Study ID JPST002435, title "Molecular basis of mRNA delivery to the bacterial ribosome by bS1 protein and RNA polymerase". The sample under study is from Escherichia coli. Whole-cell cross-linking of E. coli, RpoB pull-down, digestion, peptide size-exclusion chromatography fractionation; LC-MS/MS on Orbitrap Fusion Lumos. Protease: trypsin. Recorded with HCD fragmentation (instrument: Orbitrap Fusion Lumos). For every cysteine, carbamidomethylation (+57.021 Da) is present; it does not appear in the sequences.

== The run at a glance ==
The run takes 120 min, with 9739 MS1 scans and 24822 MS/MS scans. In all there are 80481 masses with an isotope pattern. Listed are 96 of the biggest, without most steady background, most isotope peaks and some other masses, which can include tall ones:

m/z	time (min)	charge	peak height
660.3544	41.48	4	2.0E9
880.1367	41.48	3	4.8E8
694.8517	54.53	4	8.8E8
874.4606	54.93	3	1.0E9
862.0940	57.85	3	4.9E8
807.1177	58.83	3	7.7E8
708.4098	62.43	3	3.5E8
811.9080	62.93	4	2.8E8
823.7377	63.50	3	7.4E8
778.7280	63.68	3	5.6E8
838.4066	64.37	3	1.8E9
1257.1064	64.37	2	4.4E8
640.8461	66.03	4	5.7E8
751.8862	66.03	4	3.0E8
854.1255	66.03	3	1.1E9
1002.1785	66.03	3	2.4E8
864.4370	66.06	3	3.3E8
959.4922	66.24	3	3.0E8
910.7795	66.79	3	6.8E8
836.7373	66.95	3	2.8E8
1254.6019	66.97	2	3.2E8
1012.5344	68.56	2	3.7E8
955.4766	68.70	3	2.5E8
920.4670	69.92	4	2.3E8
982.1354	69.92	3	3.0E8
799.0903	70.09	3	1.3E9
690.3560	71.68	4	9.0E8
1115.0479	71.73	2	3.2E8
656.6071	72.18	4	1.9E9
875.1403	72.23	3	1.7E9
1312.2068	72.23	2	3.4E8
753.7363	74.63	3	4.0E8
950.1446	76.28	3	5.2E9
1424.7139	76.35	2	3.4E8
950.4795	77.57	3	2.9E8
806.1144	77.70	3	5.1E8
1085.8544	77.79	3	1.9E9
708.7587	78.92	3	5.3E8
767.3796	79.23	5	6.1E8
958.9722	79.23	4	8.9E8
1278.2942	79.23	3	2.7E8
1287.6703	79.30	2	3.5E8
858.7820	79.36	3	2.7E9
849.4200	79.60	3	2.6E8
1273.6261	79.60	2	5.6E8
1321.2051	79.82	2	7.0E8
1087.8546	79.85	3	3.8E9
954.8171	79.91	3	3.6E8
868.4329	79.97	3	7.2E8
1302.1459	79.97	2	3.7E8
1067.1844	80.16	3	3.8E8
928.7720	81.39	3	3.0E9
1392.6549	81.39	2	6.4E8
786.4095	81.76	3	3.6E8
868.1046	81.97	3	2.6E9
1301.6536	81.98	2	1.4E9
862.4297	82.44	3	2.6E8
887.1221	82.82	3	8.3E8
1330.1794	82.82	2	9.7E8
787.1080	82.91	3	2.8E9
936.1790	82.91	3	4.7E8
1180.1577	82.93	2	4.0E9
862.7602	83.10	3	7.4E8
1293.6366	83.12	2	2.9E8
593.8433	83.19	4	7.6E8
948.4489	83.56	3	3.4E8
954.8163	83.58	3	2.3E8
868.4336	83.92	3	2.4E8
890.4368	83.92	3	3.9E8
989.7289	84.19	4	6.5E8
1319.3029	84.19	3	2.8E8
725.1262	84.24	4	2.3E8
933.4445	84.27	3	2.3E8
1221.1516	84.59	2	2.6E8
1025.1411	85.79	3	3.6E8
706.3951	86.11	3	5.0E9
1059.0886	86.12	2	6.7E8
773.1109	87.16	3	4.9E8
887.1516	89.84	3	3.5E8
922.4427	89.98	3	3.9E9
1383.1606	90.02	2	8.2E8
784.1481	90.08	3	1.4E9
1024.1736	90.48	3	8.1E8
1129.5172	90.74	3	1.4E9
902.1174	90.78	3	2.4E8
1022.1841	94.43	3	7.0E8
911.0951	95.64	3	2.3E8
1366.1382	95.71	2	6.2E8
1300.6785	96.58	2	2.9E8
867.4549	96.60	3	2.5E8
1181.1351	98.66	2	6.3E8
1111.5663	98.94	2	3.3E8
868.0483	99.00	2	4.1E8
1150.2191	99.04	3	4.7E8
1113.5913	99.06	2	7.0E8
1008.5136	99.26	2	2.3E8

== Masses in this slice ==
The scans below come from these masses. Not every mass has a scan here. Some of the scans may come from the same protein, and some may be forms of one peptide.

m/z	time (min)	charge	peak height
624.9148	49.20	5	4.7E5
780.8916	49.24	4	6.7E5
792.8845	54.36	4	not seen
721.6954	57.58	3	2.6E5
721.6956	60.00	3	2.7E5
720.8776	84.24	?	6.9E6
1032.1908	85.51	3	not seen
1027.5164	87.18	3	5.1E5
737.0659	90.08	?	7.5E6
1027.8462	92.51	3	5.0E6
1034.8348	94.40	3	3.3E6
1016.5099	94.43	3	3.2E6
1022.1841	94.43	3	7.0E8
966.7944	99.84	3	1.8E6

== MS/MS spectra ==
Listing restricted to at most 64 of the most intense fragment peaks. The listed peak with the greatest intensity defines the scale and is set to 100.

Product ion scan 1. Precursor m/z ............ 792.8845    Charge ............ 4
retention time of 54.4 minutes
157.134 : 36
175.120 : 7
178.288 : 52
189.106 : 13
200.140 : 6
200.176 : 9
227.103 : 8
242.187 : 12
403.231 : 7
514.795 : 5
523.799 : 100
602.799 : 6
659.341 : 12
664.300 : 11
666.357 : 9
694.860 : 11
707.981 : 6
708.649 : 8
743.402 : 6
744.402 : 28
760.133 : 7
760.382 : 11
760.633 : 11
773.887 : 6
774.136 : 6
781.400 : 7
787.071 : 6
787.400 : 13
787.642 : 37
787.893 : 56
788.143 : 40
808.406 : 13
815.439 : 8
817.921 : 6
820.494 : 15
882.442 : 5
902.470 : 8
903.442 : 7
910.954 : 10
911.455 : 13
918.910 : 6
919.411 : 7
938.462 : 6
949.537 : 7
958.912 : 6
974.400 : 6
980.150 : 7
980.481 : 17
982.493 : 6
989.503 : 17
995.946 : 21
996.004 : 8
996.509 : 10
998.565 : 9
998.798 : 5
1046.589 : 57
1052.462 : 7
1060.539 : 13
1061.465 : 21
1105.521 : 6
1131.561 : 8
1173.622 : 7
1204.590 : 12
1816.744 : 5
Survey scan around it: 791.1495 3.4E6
Suggested sequence: TKM(+31.99)YKNIVDGNHQM(+15.99)EPGMPESFNVLLK
Probability: 35%
Fragment matches:
157.134 : 36 n/a
175.120 : 7 n/a
178.288 : 52 n/a
189.106 : 13 n/a
200.140 : 6 n/a
200.176 : 9 n/a
227.103 : 8 n/a
242.187 : 12 y2-H2O
403.231 : 7 n/a
514.795 : 5 y9-H2O++
523.799 : 100 y9++
602.799 : 6 n/a
659.341 : 12 n/a
664.300 : 11 n/a
666.357 : 9 y12++
694.860 : 11 n/a
707.981 : 6 n/a
708.649 : 8 n/a
743.402 : 6 n/a
744.402 : 28 n/a
760.133 : 7 n/a
760.382 : 11 n/a
760.633 : 11 n/a
773.887 : 6 n/a
774.136 : 6 n/a
781.400 : 7 n/a
787.071 : 6 n/a
787.400 : 13 n/a
787.642 : 37 n/a
787.893 : 56 n/a
788.143 : 40 n/a
808.406 : 13 n/a
815.439 : 8 n/a
817.921 : 6 n/a
820.494 : 15 y7
882.442 : 5 n/a
902.470 : 8 n/a
903.442 : 7 n/a
910.954 : 10 n/a
911.455 : 13 n/a
918.910 : 6 n/a
919.411 : 7 b15++
938.462 : 6 n/a
949.537 : 7 y8
958.912 : 6 n/a
974.400 : 6 n/a
980.150 : 7 n/a
980.481 : 17 n/a
982.493 : 6 n/a
989.503 : 17 n/a
995.946 : 21 n/a
996.004 : 8 n/a
996.509 : 10 n/a
998.565 : 9 n/a
998.798 : 5 n/a
1046.589 : 57 y9
1052.462 : 7 n/a
1060.539 : 13 n/a
1061.465 : 21 n/a
1105.521 : 6 n/a
1131.561 : 8 n/a
1173.622 : 7 n/a
1204.590 : 12 n/a
1816.744 : 5 n/a

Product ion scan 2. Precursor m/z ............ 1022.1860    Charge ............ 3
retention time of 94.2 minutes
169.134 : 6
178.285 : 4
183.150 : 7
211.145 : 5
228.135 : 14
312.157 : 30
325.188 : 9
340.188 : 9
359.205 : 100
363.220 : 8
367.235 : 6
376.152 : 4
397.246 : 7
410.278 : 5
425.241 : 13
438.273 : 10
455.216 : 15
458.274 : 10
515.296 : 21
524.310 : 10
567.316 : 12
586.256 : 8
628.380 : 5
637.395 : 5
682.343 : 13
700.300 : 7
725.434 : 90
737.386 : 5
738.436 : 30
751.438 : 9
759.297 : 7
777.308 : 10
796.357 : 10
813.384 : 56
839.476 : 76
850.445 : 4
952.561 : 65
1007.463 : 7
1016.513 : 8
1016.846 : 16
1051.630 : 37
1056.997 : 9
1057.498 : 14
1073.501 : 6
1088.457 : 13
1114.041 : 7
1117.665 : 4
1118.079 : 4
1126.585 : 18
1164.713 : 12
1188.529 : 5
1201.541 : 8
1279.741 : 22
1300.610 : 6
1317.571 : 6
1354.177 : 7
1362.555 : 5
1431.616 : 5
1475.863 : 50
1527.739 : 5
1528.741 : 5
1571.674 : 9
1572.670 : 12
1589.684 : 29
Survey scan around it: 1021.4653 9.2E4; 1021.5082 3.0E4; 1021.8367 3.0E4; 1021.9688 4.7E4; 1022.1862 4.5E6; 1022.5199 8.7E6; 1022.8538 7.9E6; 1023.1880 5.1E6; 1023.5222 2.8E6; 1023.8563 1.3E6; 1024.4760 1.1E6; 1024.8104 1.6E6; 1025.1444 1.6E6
Suggested sequence: INPIEDMPYDENGTPVDIVLNPLGVPSR
Probability: 99%
Fragment matches:
169.134 : 6 n/a
178.285 : 4 n/a
183.150 : 7 int(PI-CO)
211.145 : 5 int(PI)
228.135 : 14 b2
312.157 : 30 int(PVD)
325.188 : 9 b3
340.188 : 9 int(PIE)
359.205 : 100 y3
363.220 : 8 y7++
367.235 : 6 int(PLGV)
376.152 : 4 int(PYD)
397.246 : 7 n/a
410.278 : 5 a4
425.241 : 13 int(PVDI)
438.273 : 10 b4
455.216 : 15 int(PIED)
458.274 : 10 y4
515.296 : 21 y5
524.310 : 10 int(PVDIV)
567.316 : 12 b5
586.256 : 8 int(PIEDM)
628.380 : 5 y6
637.395 : 5 int(PVDIVL)
682.343 : 13 b6
700.300 : 7 n/a
725.434 : 90 y7
737.386 : 5 n/a
738.436 : 30 y14++
751.438 : 9 n/a
759.297 : 7 n/a
777.308 : 10 n/a
796.357 : 10 b7-NH3
813.384 : 56 b7
839.476 : 76 y8
850.445 : 4 n/a
952.561 : 65 y9
1007.463 : 7 n/a
1016.513 : 8 precursor-NH3+++
1016.846 : 16 precursor-NH3+++ isotope
1051.630 : 37 y10
1056.997 : 9 n/a
1057.498 : 14 n/a
1073.501 : 6 b9
1088.457 : 13 n/a
1114.041 : 7 n/a
1117.665 : 4 n/a
1118.079 : 4 y21-NH3++
1126.585 : 18 y21++
1164.713 : 12 y11
1188.529 : 5 b10
1201.541 : 8 n/a
1279.741 : 22 y12
1300.610 : 6 n/a
1317.571 : 6 b11
1354.177 : 7 n/a
1362.555 : 5 n/a
1431.616 : 5 b12
1475.863 : 50 y14
1527.739 : 5 n/a
1528.741 : 5 n/a
1571.674 : 9 b14-H2O
1572.670 : 12 b14-NH3
1589.684 : 29 b14

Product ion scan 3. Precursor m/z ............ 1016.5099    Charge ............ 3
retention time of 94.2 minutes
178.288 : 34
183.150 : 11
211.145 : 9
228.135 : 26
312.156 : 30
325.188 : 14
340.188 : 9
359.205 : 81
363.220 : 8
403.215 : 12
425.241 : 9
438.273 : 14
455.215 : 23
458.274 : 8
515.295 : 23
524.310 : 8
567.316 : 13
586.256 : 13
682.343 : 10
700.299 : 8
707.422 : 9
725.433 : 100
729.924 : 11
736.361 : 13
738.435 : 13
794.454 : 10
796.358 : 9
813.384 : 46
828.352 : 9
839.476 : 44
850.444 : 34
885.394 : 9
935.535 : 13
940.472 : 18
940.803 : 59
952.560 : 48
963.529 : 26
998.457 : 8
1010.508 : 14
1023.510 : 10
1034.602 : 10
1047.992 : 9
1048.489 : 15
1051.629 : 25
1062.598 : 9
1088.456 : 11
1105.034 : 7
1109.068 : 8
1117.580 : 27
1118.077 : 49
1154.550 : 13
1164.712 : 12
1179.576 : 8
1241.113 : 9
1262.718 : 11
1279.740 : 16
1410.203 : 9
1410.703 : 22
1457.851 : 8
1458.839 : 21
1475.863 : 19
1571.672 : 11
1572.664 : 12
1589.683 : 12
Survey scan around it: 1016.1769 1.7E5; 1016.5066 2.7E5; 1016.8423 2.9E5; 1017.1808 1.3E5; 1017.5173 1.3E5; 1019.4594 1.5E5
Compared with scan 2, the neutral mass is about 17.03 Da lighter. Shared peaks include that scan's y7++, y8, y9, y10, y11, y12, y14 and y14++. Moved by the same mass, divided by the ion's charge: that scan's b14 to 1572.664, y21++ to 1118.077.
Suggested sequence: INPIEDMPYDEN(-17.03)GTPVDIVLNPLGVPSR
Probability: 60%
Fragment matches:
178.288 : 34 n/a
183.150 : 11 int(PI-CO)
211.145 : 9 int(PI)
228.135 : 26 b2
312.156 : 30 int(PVD)
325.188 : 14 b3
340.188 : 9 int(PIE)
359.205 : 81 y3
363.220 : 8 y7++
403.215 : 12 n/a
425.241 : 9 int(PVDI)
438.273 : 14 b4
455.215 : 23 int(PIED)
458.274 : 8 y4
515.295 : 23 y5
524.310 : 8 int(PVDIV)
567.316 : 13 b5
586.256 : 13 int(PIEDM)
682.343 : 10 b6
700.299 : 8 n/a
707.422 : 9 y7-H2O
725.433 : 100 y7
729.924 : 11 y14-NH3++
736.361 : 13 n/a
738.435 : 13 y14++
794.454 : 10 n/a
796.358 : 9 b7-NH3
813.384 : 46 b7
828.352 : 9 n/a
839.476 : 44 y8
850.444 : 34 n/a
885.394 : 9 n/a
935.535 : 13 y9-NH3
940.472 : 18 n/a
940.803 : 59 y26+++
952.560 : 48 y9
963.529 : 26 n/a
998.457 : 8 n/a
1010.508 : 14 precursor-H2O+++
1023.510 : 10 n/a
1034.602 : 10 y10-NH3
1047.992 : 9 n/a
1048.489 : 15 n/a
1051.629 : 25 y10
1062.598 : 9 n/a
1088.456 : 11 n/a
1105.034 : 7 n/a
1109.068 : 8 y21-H2O++
1117.580 : 27 n/a
1118.077 : 49 y21++
1154.550 : 13 n/a
1164.712 : 12 y11
1179.576 : 8 n/a
1241.113 : 9 y23++
1262.718 : 11 y12-NH3
1279.740 : 16 y12
1410.203 : 9 n/a
1410.703 : 22 y26++
1457.851 : 8 y14-H2O
1458.839 : 21 y14-NH3
1475.863 : 19 y14
1571.672 : 11 n/a
1572.664 : 12 b14
1589.683 : 12 n/a

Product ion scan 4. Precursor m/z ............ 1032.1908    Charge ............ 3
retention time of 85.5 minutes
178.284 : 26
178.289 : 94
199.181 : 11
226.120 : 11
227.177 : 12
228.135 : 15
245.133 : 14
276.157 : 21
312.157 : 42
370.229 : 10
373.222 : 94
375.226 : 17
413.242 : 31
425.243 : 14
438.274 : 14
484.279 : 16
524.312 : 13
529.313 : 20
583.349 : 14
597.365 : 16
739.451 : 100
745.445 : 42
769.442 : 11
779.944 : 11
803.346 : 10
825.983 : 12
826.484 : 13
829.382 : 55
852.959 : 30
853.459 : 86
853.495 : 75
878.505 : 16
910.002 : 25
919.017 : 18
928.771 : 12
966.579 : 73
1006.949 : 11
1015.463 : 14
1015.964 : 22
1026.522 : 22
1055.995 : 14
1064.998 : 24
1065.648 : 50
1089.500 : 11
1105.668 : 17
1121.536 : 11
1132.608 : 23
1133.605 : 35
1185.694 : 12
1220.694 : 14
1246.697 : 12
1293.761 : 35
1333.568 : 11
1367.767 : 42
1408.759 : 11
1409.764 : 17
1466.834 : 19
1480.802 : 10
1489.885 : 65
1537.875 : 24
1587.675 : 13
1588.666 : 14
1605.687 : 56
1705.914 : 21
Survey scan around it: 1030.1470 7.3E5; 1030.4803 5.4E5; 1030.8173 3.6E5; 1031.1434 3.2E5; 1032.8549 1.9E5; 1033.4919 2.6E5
Suggested sequence: INPIEDM(+15.99)PYDENGTPVDIVLNPLGVPSR(+14.02)
Probability: 40%
Fragment matches:
178.284 : 26 n/a
178.289 : 94 n/a
199.181 : 11 n/a
226.120 : 11 n/a
227.177 : 12 n/a
228.135 : 15 b2
245.133 : 14 n/a
276.157 : 21 n/a
312.157 : 42 int(PVD)
370.229 : 10 y7++
373.222 : 94 y3
375.226 : 17 n/a
413.242 : 31 n/a
425.243 : 14 int(PVDI)
438.274 : 14 b4
484.279 : 16 n/a
524.312 : 13 int(PVDIV)
529.313 : 20 y5
583.349 : 14 n/a
597.365 : 16 n/a
739.451 : 100 y7
745.445 : 42 y14++
769.442 : 11 n/a
779.944 : 11 n/a
803.346 : 10 n/a
825.983 : 12 n/a
826.484 : 13 n/a
829.382 : 55 b7
852.959 : 30 n/a
853.459 : 86 n/a
853.495 : 75 y8
878.505 : 16 n/a
910.002 : 25 n/a
919.017 : 18 n/a
928.771 : 12 n/a
966.579 : 73 y9
1006.949 : 11 n/a
1015.463 : 14 n/a
1015.964 : 22 n/a
1026.522 : 22 precursor-NH3+++
1055.995 : 14 n/a
1064.998 : 24 n/a
1065.648 : 50 y10
1089.500 : 11 b9
1105.668 : 17 n/a
1121.536 : 11 n/a
1132.608 : 23 n/a
1133.605 : 35 y21++
1185.694 : 12 n/a
1220.694 : 14 n/a
1246.697 : 12 n/a
1293.761 : 35 y12
1333.568 : 11 b11
1367.767 : 42 n/a
1408.759 : 11 n/a
1409.764 : 17 n/a
1466.834 : 19 n/a
1480.802 : 10 n/a
1489.885 : 65 y14
1537.875 : 24 n/a
1587.675 : 13 b14-H2O
1588.666 : 14 b14-NH3
1605.687 : 56 b14
1705.914 : 21 n/a

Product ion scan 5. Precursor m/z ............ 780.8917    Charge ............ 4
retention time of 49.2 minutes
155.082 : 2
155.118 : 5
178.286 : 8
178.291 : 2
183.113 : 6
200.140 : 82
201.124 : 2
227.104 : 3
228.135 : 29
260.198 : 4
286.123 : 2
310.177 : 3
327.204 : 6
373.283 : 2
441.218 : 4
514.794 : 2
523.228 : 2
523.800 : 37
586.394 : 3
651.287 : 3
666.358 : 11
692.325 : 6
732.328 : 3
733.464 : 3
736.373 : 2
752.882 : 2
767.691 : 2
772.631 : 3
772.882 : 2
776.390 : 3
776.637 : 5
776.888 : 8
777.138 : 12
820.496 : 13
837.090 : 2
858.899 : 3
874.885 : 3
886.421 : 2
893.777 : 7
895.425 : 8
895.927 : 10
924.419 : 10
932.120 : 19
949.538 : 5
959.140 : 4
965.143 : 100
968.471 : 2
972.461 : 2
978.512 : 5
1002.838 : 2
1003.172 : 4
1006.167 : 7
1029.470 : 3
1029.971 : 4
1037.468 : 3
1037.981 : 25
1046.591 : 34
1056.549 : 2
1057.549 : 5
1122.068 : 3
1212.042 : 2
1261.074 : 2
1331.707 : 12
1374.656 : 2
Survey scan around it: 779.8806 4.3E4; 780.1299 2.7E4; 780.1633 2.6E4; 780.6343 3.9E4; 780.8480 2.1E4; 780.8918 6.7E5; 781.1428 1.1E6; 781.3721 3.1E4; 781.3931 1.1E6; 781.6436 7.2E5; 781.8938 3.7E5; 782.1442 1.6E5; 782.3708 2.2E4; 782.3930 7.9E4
Suggested sequence: TKMYKNIVDGNHQMEPGMPESFNVLLK
Probability: 90%
Fragment matches:
155.082 : 2 n/a
155.118 : 5 n/a
178.286 : 8 n/a
178.291 : 2 n/a
183.113 : 6 n/a
200.140 : 82 n/a
201.124 : 2 n/a
227.104 : 3 n/a
228.135 : 29 n/a
260.198 : 4 y2
286.123 : 2 int(PGM)
310.177 : 3 n/a
327.204 : 6 int(NIV)
373.283 : 2 y3
441.218 : 4 n/a
514.794 : 2 y9-H2O++
523.228 : 2 n/a
523.800 : 37 y9++
586.394 : 3 y5
651.287 : 3 n/a
666.358 : 11 y12++
692.325 : 6 b18+++
732.328 : 3 n/a
733.464 : 3 y6
736.373 : 2 n/a
752.882 : 2 n/a
767.691 : 2 b20+++
772.631 : 3 n/a
772.882 : 2 n/a
776.390 : 3 precursor-H2O++++
776.637 : 5 precursor-NH3++++
776.888 : 8 precursor-NH3++++ isotope
777.138 : 12 precursor-NH3++++ 2nd isotope
820.496 : 13 y7
837.090 : 2 n/a
858.899 : 3 n/a
874.885 : 3 n/a
886.421 : 2 b15-H2O++
893.777 : 7 n/a
895.425 : 8 b15++
895.927 : 10 b15++ isotope
924.419 : 10 n/a
932.120 : 19 n/a
949.538 : 5 y8
959.140 : 4 n/a
965.143 : 100 n/a
968.471 : 2 n/a
972.461 : 2 b17++
978.512 : 5 n/a
1002.838 : 2 n/a
1003.172 : 4 n/a
1006.167 : 7 n/a
1029.470 : 3 b18-NH3++
1029.971 : 4 b18-NH3++ isotope
1037.468 : 3 n/a
1037.981 : 25 b18++
1046.591 : 34 y9
1056.549 : 2 n/a
1057.549 : 5 n/a
1122.068 : 3 n/a
1212.042 : 2 n/a
1261.074 : 2 n/a
1331.707 : 12 y12
1374.656 : 2 n/a

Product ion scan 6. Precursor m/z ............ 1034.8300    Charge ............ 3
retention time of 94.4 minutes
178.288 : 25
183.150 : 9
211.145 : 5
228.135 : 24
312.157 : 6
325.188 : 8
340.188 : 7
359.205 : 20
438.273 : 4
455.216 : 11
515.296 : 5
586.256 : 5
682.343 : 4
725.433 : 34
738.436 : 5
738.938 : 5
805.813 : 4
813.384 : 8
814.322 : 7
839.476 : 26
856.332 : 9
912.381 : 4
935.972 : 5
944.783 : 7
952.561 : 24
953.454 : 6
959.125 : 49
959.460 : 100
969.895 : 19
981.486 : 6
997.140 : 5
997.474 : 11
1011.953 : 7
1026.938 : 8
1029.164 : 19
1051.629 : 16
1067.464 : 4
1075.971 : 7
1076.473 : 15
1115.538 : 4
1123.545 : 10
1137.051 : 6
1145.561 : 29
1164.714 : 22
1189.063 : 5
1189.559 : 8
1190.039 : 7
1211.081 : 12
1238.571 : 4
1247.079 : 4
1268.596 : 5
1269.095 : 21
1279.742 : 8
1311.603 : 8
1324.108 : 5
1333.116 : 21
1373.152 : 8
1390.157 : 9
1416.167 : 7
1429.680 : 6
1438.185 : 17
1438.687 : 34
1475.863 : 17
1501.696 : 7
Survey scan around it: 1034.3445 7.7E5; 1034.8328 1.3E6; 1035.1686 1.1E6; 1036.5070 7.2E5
Against scan 2, the neutral mass is about 37.93 Da heavier. Shared peaks include scan 2's y7, y8, y9, y10, y11, y12, y14 and y14++. Moved by the same mass, divided by the ion's charge: that scan's y21++ to 1145.561.
Suggested sequence: INPIEDMPYDENGTPVDIVLNPLGVPSR plus a calcium ion in place of two protons (+37.947 Da), site not determined
Probability: 90%
Fragment matches:
178.288 : 25 n/a
183.150 : 9 int(PI-CO)
211.145 : 5 int(PI)
228.135 : 24 b2
312.157 : 6 int(PVD)
325.188 : 8 b3
340.188 : 7 int(PIE)
359.205 : 20 y3
438.273 : 4 b4
455.216 : 11 int(PIED)
515.296 : 5 y5
586.256 : 5 int(PIEDM)
682.343 : 4 b6
725.433 : 34 y7
738.436 : 5 y14++
738.938 : 5 y14++ isotope
805.813 : 4 n/a
813.384 : 8 b7
814.322 : 7 n/a
839.476 : 26 y8
856.332 : 9 n/a
912.381 : 4 n/a
935.972 : 5 n/a
944.783 : 7 n/a
952.561 : 24 y9
953.454 : 6 n/a
959.125 : 49 y26+++
959.460 : 100 y26+++ isotope
969.895 : 19 n/a
981.486 : 6 n/a
997.140 : 5 y27+++
997.474 : 11 y27+++ isotope
1011.953 : 7 n/a
1026.938 : 8 n/a
1029.164 : 19 precursor-NH3+++
1051.629 : 16 y10
1067.464 : 4 n/a
1075.971 : 7 n/a
1076.473 : 15 n/a
1115.538 : 4 n/a
1123.545 : 10 n/a
1137.051 : 6 y21-NH3++
1145.561 : 29 y21++
1164.714 : 22 y11
1189.063 : 5 n/a
1189.559 : 8 n/a
1190.039 : 7 n/a
1211.081 : 12 y22++
1238.571 : 4 n/a
1247.079 : 4 n/a
1268.596 : 5 y23++
1269.095 : 21 n/a
1279.742 : 8 y12
1311.603 : 8 n/a
1324.108 : 5 y24-H2O++
1333.116 : 21 y24++
1373.152 : 8 n/a
1390.157 : 9 n/a
1416.167 : 7 n/a
1429.680 : 6 y26-NH3++
1438.185 : 17 y26++
1438.687 : 34 y26++ isotope
1475.863 : 17 y14
1501.696 : 7 n/a

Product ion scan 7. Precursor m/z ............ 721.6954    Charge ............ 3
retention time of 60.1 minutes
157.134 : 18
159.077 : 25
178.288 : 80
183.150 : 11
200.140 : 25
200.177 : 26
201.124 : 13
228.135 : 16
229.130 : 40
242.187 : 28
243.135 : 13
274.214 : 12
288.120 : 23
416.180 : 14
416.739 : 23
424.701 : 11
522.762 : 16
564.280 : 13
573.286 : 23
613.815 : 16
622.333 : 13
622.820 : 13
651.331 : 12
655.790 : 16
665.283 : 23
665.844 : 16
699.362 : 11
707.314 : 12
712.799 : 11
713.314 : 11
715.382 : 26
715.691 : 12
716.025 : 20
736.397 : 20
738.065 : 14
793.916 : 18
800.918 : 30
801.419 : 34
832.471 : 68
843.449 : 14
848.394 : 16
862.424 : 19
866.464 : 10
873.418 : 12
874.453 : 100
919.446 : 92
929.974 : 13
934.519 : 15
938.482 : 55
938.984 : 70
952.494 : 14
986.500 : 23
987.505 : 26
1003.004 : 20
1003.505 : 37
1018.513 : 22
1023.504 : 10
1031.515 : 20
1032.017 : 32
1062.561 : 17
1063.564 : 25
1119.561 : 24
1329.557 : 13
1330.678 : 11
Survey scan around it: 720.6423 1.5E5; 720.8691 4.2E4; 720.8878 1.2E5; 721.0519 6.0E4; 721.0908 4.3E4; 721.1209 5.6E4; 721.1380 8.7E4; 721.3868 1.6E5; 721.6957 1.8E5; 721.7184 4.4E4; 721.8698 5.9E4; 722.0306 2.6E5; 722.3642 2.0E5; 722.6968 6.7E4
Suggested sequence: no peptide assigned

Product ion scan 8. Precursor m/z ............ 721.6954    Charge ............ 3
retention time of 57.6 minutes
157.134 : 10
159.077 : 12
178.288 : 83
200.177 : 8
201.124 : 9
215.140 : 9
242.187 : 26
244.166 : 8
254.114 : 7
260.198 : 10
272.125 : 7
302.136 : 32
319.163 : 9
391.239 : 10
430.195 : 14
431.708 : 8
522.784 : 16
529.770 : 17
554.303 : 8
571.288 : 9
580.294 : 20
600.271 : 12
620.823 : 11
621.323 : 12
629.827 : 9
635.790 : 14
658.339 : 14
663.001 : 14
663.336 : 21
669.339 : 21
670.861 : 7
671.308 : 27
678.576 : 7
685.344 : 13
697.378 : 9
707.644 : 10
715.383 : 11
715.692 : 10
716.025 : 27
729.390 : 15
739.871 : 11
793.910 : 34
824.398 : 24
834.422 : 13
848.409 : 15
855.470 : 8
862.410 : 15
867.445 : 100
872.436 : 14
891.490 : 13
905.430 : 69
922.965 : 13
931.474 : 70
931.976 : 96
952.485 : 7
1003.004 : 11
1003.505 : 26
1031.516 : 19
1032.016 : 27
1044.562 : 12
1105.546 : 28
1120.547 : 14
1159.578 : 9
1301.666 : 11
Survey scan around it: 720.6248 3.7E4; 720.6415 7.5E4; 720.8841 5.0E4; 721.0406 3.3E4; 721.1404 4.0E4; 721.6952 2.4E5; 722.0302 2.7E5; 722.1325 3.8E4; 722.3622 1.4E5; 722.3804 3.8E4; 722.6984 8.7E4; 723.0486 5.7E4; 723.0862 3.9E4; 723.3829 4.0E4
Suggested sequence: TGE(+14.02)QFERPVTVGYMYMLK
Probability: 90%
Fragment matches:
157.134 : 10 n/a
159.077 : 12 b2
178.288 : 83 n/a
200.177 : 8 n/a
201.124 : 9 int(VT)
215.140 : 9 n/a
242.187 : 26 y2-H2O
244.166 : 8 n/a
254.114 : 7 int(E(+14.02)Q-H2O)
260.198 : 10 y2
272.125 : 7 int(E(+14.02)Q)
302.136 : 32 b3
319.163 : 9 n/a
391.239 : 10 y3
430.195 : 14 b4
431.708 : 8 b7++
522.784 : 16 n/a
529.770 : 17 b9++
554.303 : 8 y4
571.288 : 9 b10-H2O++
580.294 : 20 b10++
600.271 : 12 n/a
620.823 : 11 b11-H2O++
621.323 : 12 y15+++
629.827 : 9 b11++
635.790 : 14 n/a
658.339 : 14 b12++
663.001 : 14 n/a
663.336 : 21 n/a
669.339 : 21 n/a
670.861 : 7 n/a
671.308 : 27 n/a
678.576 : 7 n/a
685.344 : 13 y5
697.378 : 9 n/a
707.644 : 10 n/a
715.383 : 11 n/a
715.692 : 10 precursor-H2O+++
716.025 : 27 precursor-NH3+++
729.390 : 15 y12++
739.871 : 11 b13++
793.910 : 34 y13++
824.398 : 24 n/a
834.422 : 13 n/a
848.409 : 15 y6
855.470 : 8 n/a
862.410 : 15 b7
867.445 : 100 y14++
872.436 : 14 n/a
891.490 : 13 n/a
905.430 : 69 y7
922.965 : 13 y15-NH3++
931.474 : 70 y15++
931.976 : 96 y15++ isotope
952.485 : 7 n/a
1003.004 : 11 y16++
1003.505 : 26 n/a
1031.516 : 19 y17++
1032.016 : 27 y17++ isotope
1044.562 : 12 n/a
1105.546 : 28 y9
1120.547 : 14 n/a
1159.578 : 9 b10
1301.666 : 11 y11

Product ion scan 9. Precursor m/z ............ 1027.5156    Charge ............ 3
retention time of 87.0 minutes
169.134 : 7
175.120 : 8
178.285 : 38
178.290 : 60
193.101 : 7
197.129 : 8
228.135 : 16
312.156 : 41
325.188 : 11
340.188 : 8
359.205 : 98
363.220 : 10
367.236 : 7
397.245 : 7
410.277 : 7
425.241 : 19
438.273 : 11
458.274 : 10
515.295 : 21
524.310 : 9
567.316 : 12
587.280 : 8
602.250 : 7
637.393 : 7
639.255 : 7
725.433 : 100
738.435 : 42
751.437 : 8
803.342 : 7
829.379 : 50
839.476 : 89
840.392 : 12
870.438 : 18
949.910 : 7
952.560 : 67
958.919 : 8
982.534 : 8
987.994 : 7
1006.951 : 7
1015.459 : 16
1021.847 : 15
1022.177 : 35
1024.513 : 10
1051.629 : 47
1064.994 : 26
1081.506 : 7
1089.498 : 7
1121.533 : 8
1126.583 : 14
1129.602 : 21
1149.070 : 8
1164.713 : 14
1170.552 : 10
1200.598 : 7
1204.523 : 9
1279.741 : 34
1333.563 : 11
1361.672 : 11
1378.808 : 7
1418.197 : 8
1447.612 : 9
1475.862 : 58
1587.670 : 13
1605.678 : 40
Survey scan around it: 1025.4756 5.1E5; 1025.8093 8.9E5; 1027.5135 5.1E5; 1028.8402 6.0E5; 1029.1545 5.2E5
Against scan 2, this peptide measures about 15.99 Da heavier. Recurring here: scan 2's y8, y9, y10, y11, y12, y14, y14++ and y21++. Shifted by that mass: scan 2's b7 to 829.379, b9 to 1089.498, b10 to 1204.523, b11 to 1333.563, b12 to 1447.612.
Suggested sequence: INPIEDM(+15.99)PYDENGTPVDIVLNPLGVPSR
Probability: 99%
Fragment matches:
169.134 : 7 int(PV-CO)
175.120 : 8 y1
178.285 : 38 n/a
178.290 : 60 n/a
193.101 : 7 n/a
197.129 : 8 int(PV)
228.135 : 16 b2
312.156 : 41 int(PVD)
325.188 : 11 b3
340.188 : 8 int(PIE)
359.205 : 98 y3
363.220 : 10 y7++
367.236 : 7 int(PLGV)
397.245 : 7 n/a
410.277 : 7 a4
425.241 : 19 int(PVDI)
438.273 : 11 b4
458.274 : 10 y4
515.295 : 21 y5
524.310 : 9 int(PVDIV)
567.316 : 12 b5
587.280 : 8 n/a
602.250 : 7 int(PIEDM(+15.99))
637.393 : 7 int(PVDIVL)
639.255 : 7 n/a
725.433 : 100 y7
738.435 : 42 y14++
751.437 : 8 n/a
803.342 : 7 n/a
829.379 : 50 b7
839.476 : 89 y8
840.392 : 12 n/a
870.438 : 18 n/a
949.910 : 7 n/a
952.560 : 67 y9
958.919 : 8 n/a
982.534 : 8 n/a
987.994 : 7 n/a
1006.951 : 7 n/a
1015.459 : 16 n/a
1021.847 : 15 precursor-NH3+++
1022.177 : 35 precursor-NH3+++ isotope
1024.513 : 10 n/a
1051.629 : 47 y10
1064.994 : 26 n/a
1081.506 : 7 n/a
1089.498 : 7 b9
1121.533 : 8 n/a
1126.583 : 14 y21++
1129.602 : 21 n/a
1149.070 : 8 n/a
1164.713 : 14 y11
1170.552 : 10 n/a
1200.598 : 7 n/a
1204.523 : 9 b10
1279.741 : 34 y12
1333.563 : 11 b11
1361.672 : 11 n/a
1378.808 : 7 y13
1418.197 : 8 y26-H2O++
1447.612 : 9 b12
1475.862 : 58 y14
1587.670 : 13 b14-H2O
1605.678 : 40 b14

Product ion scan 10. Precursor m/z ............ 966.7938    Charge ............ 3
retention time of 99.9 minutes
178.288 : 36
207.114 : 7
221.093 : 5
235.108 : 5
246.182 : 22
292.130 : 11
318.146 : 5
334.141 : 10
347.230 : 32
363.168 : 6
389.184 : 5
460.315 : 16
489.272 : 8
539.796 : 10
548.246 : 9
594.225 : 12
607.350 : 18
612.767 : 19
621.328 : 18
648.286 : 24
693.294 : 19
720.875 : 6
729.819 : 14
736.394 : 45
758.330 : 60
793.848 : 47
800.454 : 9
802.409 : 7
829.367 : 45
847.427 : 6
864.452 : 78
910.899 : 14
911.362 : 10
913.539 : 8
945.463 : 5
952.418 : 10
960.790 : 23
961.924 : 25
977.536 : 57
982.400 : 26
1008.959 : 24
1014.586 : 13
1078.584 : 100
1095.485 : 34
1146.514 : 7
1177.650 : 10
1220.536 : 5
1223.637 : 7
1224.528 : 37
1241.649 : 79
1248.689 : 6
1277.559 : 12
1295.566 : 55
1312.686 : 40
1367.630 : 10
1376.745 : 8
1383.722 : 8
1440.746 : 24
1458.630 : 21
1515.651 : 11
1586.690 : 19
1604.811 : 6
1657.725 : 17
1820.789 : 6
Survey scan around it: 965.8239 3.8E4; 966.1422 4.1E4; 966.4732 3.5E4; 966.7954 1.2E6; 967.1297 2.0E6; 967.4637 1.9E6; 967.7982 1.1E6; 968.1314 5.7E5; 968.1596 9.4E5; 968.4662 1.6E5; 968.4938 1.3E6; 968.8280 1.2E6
Suggested sequence: FGEMEVW(+31.99)ALEAYGAAYTLQEM(+15.99)LTVK
Probability: 90%
Fragment matches:
178.288 : 36 n/a
207.114 : 7 int(AY-CO)
221.093 : 5 int(YG)
235.108 : 5 int(AY)
246.182 : 22 y2
292.130 : 11 int(AYG)
318.146 : 5 int(VW(+31.99))
334.141 : 10 b3
347.230 : 32 y3
363.168 : 6 int(AYGA)
389.184 : 5 int(VW(+31.99)A)
460.315 : 16 y4
489.272 : 8 y8++
539.796 : 10 y9++
548.246 : 9 n/a
594.225 : 12 b5
607.350 : 18 y5
612.767 : 19 n/a
621.328 : 18 y10++
648.286 : 24 n/a
693.294 : 19 b6
720.875 : 6 y13++
729.819 : 14 n/a
736.394 : 45 y6
758.330 : 60 n/a
793.848 : 47 n/a
800.454 : 9 y7-CH4SO
802.409 : 7 y14++
829.367 : 45 n/a
847.427 : 6 y7-NH3
864.452 : 78 y7
910.899 : 14 n/a
911.362 : 10 b7
913.539 : 8 y8-CH4SO
945.463 : 5 precursor-CH4SO+++
952.418 : 10 n/a
960.790 : 23 precursor-H2O+++
961.924 : 25 n/a
977.536 : 57 y8
982.400 : 26 b8
1008.959 : 24 n/a
1014.586 : 13 y9-CH4SO
1078.584 : 100 y9
1095.485 : 34 b9
1146.514 : 7 n/a
1177.650 : 10 y10-CH4SO
1220.536 : 5 n/a
1223.637 : 7 y10-H2O
1224.528 : 37 b10
1241.649 : 79 y10
1248.689 : 6 y11-CH4SO
1277.559 : 12 b11-H2O
1295.566 : 55 b11
1312.686 : 40 y11
1367.630 : 10 y24-NH3++
1376.745 : 8 y13-CH4SO
1383.722 : 8 y12
1440.746 : 24 y13
1458.630 : 21 b12
1515.651 : 11 b13
1586.690 : 19 b14
1604.811 : 6 n/a
1657.725 : 17 b15
1820.789 : 6 b16

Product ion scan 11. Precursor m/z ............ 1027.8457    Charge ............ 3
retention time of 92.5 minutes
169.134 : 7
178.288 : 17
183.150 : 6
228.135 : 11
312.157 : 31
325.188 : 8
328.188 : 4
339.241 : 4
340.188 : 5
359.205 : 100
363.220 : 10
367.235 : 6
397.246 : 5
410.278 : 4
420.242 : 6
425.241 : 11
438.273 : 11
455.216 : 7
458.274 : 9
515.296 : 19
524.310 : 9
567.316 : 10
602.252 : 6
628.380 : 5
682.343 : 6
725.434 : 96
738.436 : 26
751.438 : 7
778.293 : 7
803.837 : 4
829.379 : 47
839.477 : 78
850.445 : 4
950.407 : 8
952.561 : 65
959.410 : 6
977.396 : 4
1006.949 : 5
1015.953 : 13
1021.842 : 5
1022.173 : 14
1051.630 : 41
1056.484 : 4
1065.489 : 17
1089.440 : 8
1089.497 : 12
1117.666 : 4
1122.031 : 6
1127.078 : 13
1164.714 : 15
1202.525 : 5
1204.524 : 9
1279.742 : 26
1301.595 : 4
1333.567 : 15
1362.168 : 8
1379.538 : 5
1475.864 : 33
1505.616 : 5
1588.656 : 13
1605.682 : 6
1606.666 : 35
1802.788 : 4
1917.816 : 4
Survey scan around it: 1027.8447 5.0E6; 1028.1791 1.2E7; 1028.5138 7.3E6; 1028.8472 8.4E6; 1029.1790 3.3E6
Relative to scan 9, this peptide measures about 0.99 Da heavier. The peaks in common include that scan's y7++, y8, y9, y10, y11, y12, y14 and y14++. Shifted by that mass, divided by the ion's charge: that scan's b14 to 1606.666, y21++ to 1127.078.
Suggested sequence: INPIEDM(+15.99)PYDEN(+0.98)GTPVDIVLNPLGVPSR
Probability: 95%
Fragment matches:
169.134 : 7 n/a
178.288 : 17 n/a
183.150 : 6 n/a
228.135 : 11 b2
312.157 : 31 int(PVD)
325.188 : 8 b3
328.188 : 4 int(VDI)
339.241 : 4 n/a
340.188 : 5 int(PIE)
359.205 : 100 y3
363.220 : 10 y7++
367.235 : 6 int(PLGV)
397.246 : 5 n/a
410.278 : 4 a4
420.242 : 6 y8++
425.241 : 11 int(PVDI)
438.273 : 11 b4
455.216 : 7 int(PIED)
458.274 : 9 y4
515.296 : 19 y5
524.310 : 9 int(PVDIV)
567.316 : 10 b5
602.252 : 6 int(PIEDM(+15.99))
628.380 : 5 y6
682.343 : 6 b6
725.434 : 96 y7
738.436 : 26 y14++
751.438 : 7 n/a
778.293 : 7 n/a
803.837 : 4 n/a
829.379 : 47 b7
839.477 : 78 y8
850.445 : 4 n/a
950.407 : 8 n/a
952.561 : 65 y9
959.410 : 6 n/a
977.396 : 4 n/a
1006.949 : 5 n/a
1015.953 : 13 n/a
1021.842 : 5 precursor-H2O+++
1022.173 : 14 precursor-NH3+++
1051.630 : 41 y10
1056.484 : 4 n/a
1065.489 : 17 n/a
1089.440 : 8 n/a
1089.497 : 12 b9
1117.666 : 4 n/a
1122.031 : 6 n/a
1127.078 : 13 y21++
1164.714 : 15 y11
1202.525 : 5 n/a
1204.524 : 9 b10
1279.742 : 26 y12
1301.595 : 4 n/a
1333.567 : 15 b11
1362.168 : 8 n/a
1379.538 : 5 n/a
1475.864 : 33 y14
1505.616 : 5 b13
1588.656 : 13 b14-H2O
1605.682 : 6 n/a
1606.666 : 35 b14
1802.788 : 4 b16
1917.816 : 4 b17

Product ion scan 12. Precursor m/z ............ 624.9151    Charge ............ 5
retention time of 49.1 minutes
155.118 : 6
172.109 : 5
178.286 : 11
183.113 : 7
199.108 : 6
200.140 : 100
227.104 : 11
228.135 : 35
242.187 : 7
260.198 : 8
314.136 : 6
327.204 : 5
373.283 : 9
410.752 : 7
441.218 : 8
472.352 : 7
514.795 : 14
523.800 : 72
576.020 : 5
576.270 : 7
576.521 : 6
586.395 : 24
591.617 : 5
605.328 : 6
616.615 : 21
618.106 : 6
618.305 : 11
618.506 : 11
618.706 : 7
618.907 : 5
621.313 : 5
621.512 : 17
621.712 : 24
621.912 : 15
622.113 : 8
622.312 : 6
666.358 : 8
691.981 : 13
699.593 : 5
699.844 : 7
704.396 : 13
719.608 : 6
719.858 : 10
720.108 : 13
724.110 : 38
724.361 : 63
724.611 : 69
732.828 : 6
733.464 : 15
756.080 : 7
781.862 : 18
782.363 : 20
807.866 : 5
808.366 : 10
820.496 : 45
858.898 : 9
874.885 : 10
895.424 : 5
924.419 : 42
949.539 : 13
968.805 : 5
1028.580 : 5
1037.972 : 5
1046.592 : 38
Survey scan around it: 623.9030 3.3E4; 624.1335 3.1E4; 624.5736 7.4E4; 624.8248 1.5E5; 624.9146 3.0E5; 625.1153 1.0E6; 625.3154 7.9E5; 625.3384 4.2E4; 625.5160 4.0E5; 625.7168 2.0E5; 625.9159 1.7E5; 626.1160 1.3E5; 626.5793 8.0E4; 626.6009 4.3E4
The same neutral mass as scan 5, in a different charge state and at about the same time. Shared peaks include scan 5's y3, y5, y6, y7, y8, y9, y9++ and y12++.
Suggested sequence: TKMYKNIVDGNHQMEPGMPESFNVLLK
Probability: 90%
Fragment matches:
155.118 : 6 n/a
172.109 : 5 n/a
178.286 : 11 n/a
183.113 : 7 n/a
199.108 : 6 n/a
200.140 : 100 n/a
227.104 : 11 n/a
228.135 : 35 n/a
242.187 : 7 y2-H2O
260.198 : 8 y2
314.136 : 6 int(PES)
327.204 : 5 int(NIV)
373.283 : 9 y3
410.752 : 7 y7++
441.218 : 8 n/a
472.352 : 7 y4
514.795 : 14 y9-H2O++
523.800 : 72 y9++
576.020 : 5 n/a
576.270 : 7 n/a
576.521 : 6 n/a
586.395 : 24 y5
591.617 : 5 n/a
605.328 : 6 n/a
616.615 : 21 n/a
618.106 : 6 n/a
618.305 : 11 n/a
618.506 : 11 n/a
618.706 : 7 n/a
618.907 : 5 n/a
621.313 : 5 precursor-H2O^5
621.512 : 17 precursor-NH3^5
621.712 : 24 precursor-NH3^5 isotope
621.912 : 15 precursor-NH3^5 2nd isotope
622.113 : 8 precursor-NH3^5 3rd isotope
622.312 : 6 n/a
666.358 : 8 y12++
691.981 : 13 n/a
699.593 : 5 n/a
699.844 : 7 n/a
704.396 : 13 n/a
719.608 : 6 n/a
719.858 : 10 n/a
720.108 : 13 n/a
724.110 : 38 n/a
724.361 : 63 n/a
724.611 : 69 n/a
732.828 : 6 n/a
733.464 : 15 y6
756.080 : 7 n/a
781.862 : 18 n/a
782.363 : 20 n/a
807.866 : 5 n/a
808.366 : 10 n/a
820.496 : 45 y7
858.898 : 9 n/a
874.885 : 10 n/a
895.424 : 5 b15++
924.419 : 42 n/a
949.539 : 13 y8
968.805 : 5 n/a
1028.580 : 5 y9-H2O
1037.972 : 5 n/a
1046.592 : 38 y9

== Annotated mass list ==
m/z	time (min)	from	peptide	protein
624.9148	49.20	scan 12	TKMYKNIVDGNHQMEPGMPESFNVLLK	rpoB
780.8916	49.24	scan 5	TKMYKNIVDGNHQMEPGMPESFNVLLK	rpoB
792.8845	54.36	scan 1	TKM(+31.99)YKNIVDGNHQM(+15.99)EPGMPESFNVLLK (only a guess)	rpoB, if the peptide is right
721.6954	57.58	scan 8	TGE(+14.02)QFERPVTVGYMYMLK	rpoB
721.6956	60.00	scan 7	unknown	-
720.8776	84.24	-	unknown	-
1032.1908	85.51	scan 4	INPIEDM(+15.99)PYDENGTPVDIVLNPLGVPSR(+14.02) (only a guess)	rpoB, if the peptide is right
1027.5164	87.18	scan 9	INPIEDM(+15.99)PYDENGTPVDIVLNPLGVPSR	rpoB
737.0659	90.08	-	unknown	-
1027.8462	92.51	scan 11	INPIEDM(+15.99)PYDEN(+0.98)GTPVDIVLNPLGVPSR	rpoB
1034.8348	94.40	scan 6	INPIEDMPYDENGTPVDIVLNPLGVPSR + a calcium ion in place of two protons (+37.947 Da) (site open)	rpoB
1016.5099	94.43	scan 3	INPIEDMPYDEN(-17.03)GTPVDIVLNPLGVPSR (uncertain)	rpoB, if the peptide is right
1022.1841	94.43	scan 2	INPIEDMPYDENGTPVDIVLNPLGVPSR	rpoB
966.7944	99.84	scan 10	FGEMEVW(+31.99)ALEAYGAAYTLQEM(+15.99)LTVK	rpoB

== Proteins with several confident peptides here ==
- Scans 2, 5, 6, 8, 9, 10, 11 and 12: 4 peptides of DNA-directed RNA polymerase subunit beta (rpoB, P0A8V4). These scans cover residues 1079-1106, 1217-1234, 1270-1294 and 1302-1328 of its 1342 residues. Scans 1, 3 and 4 may belong here too.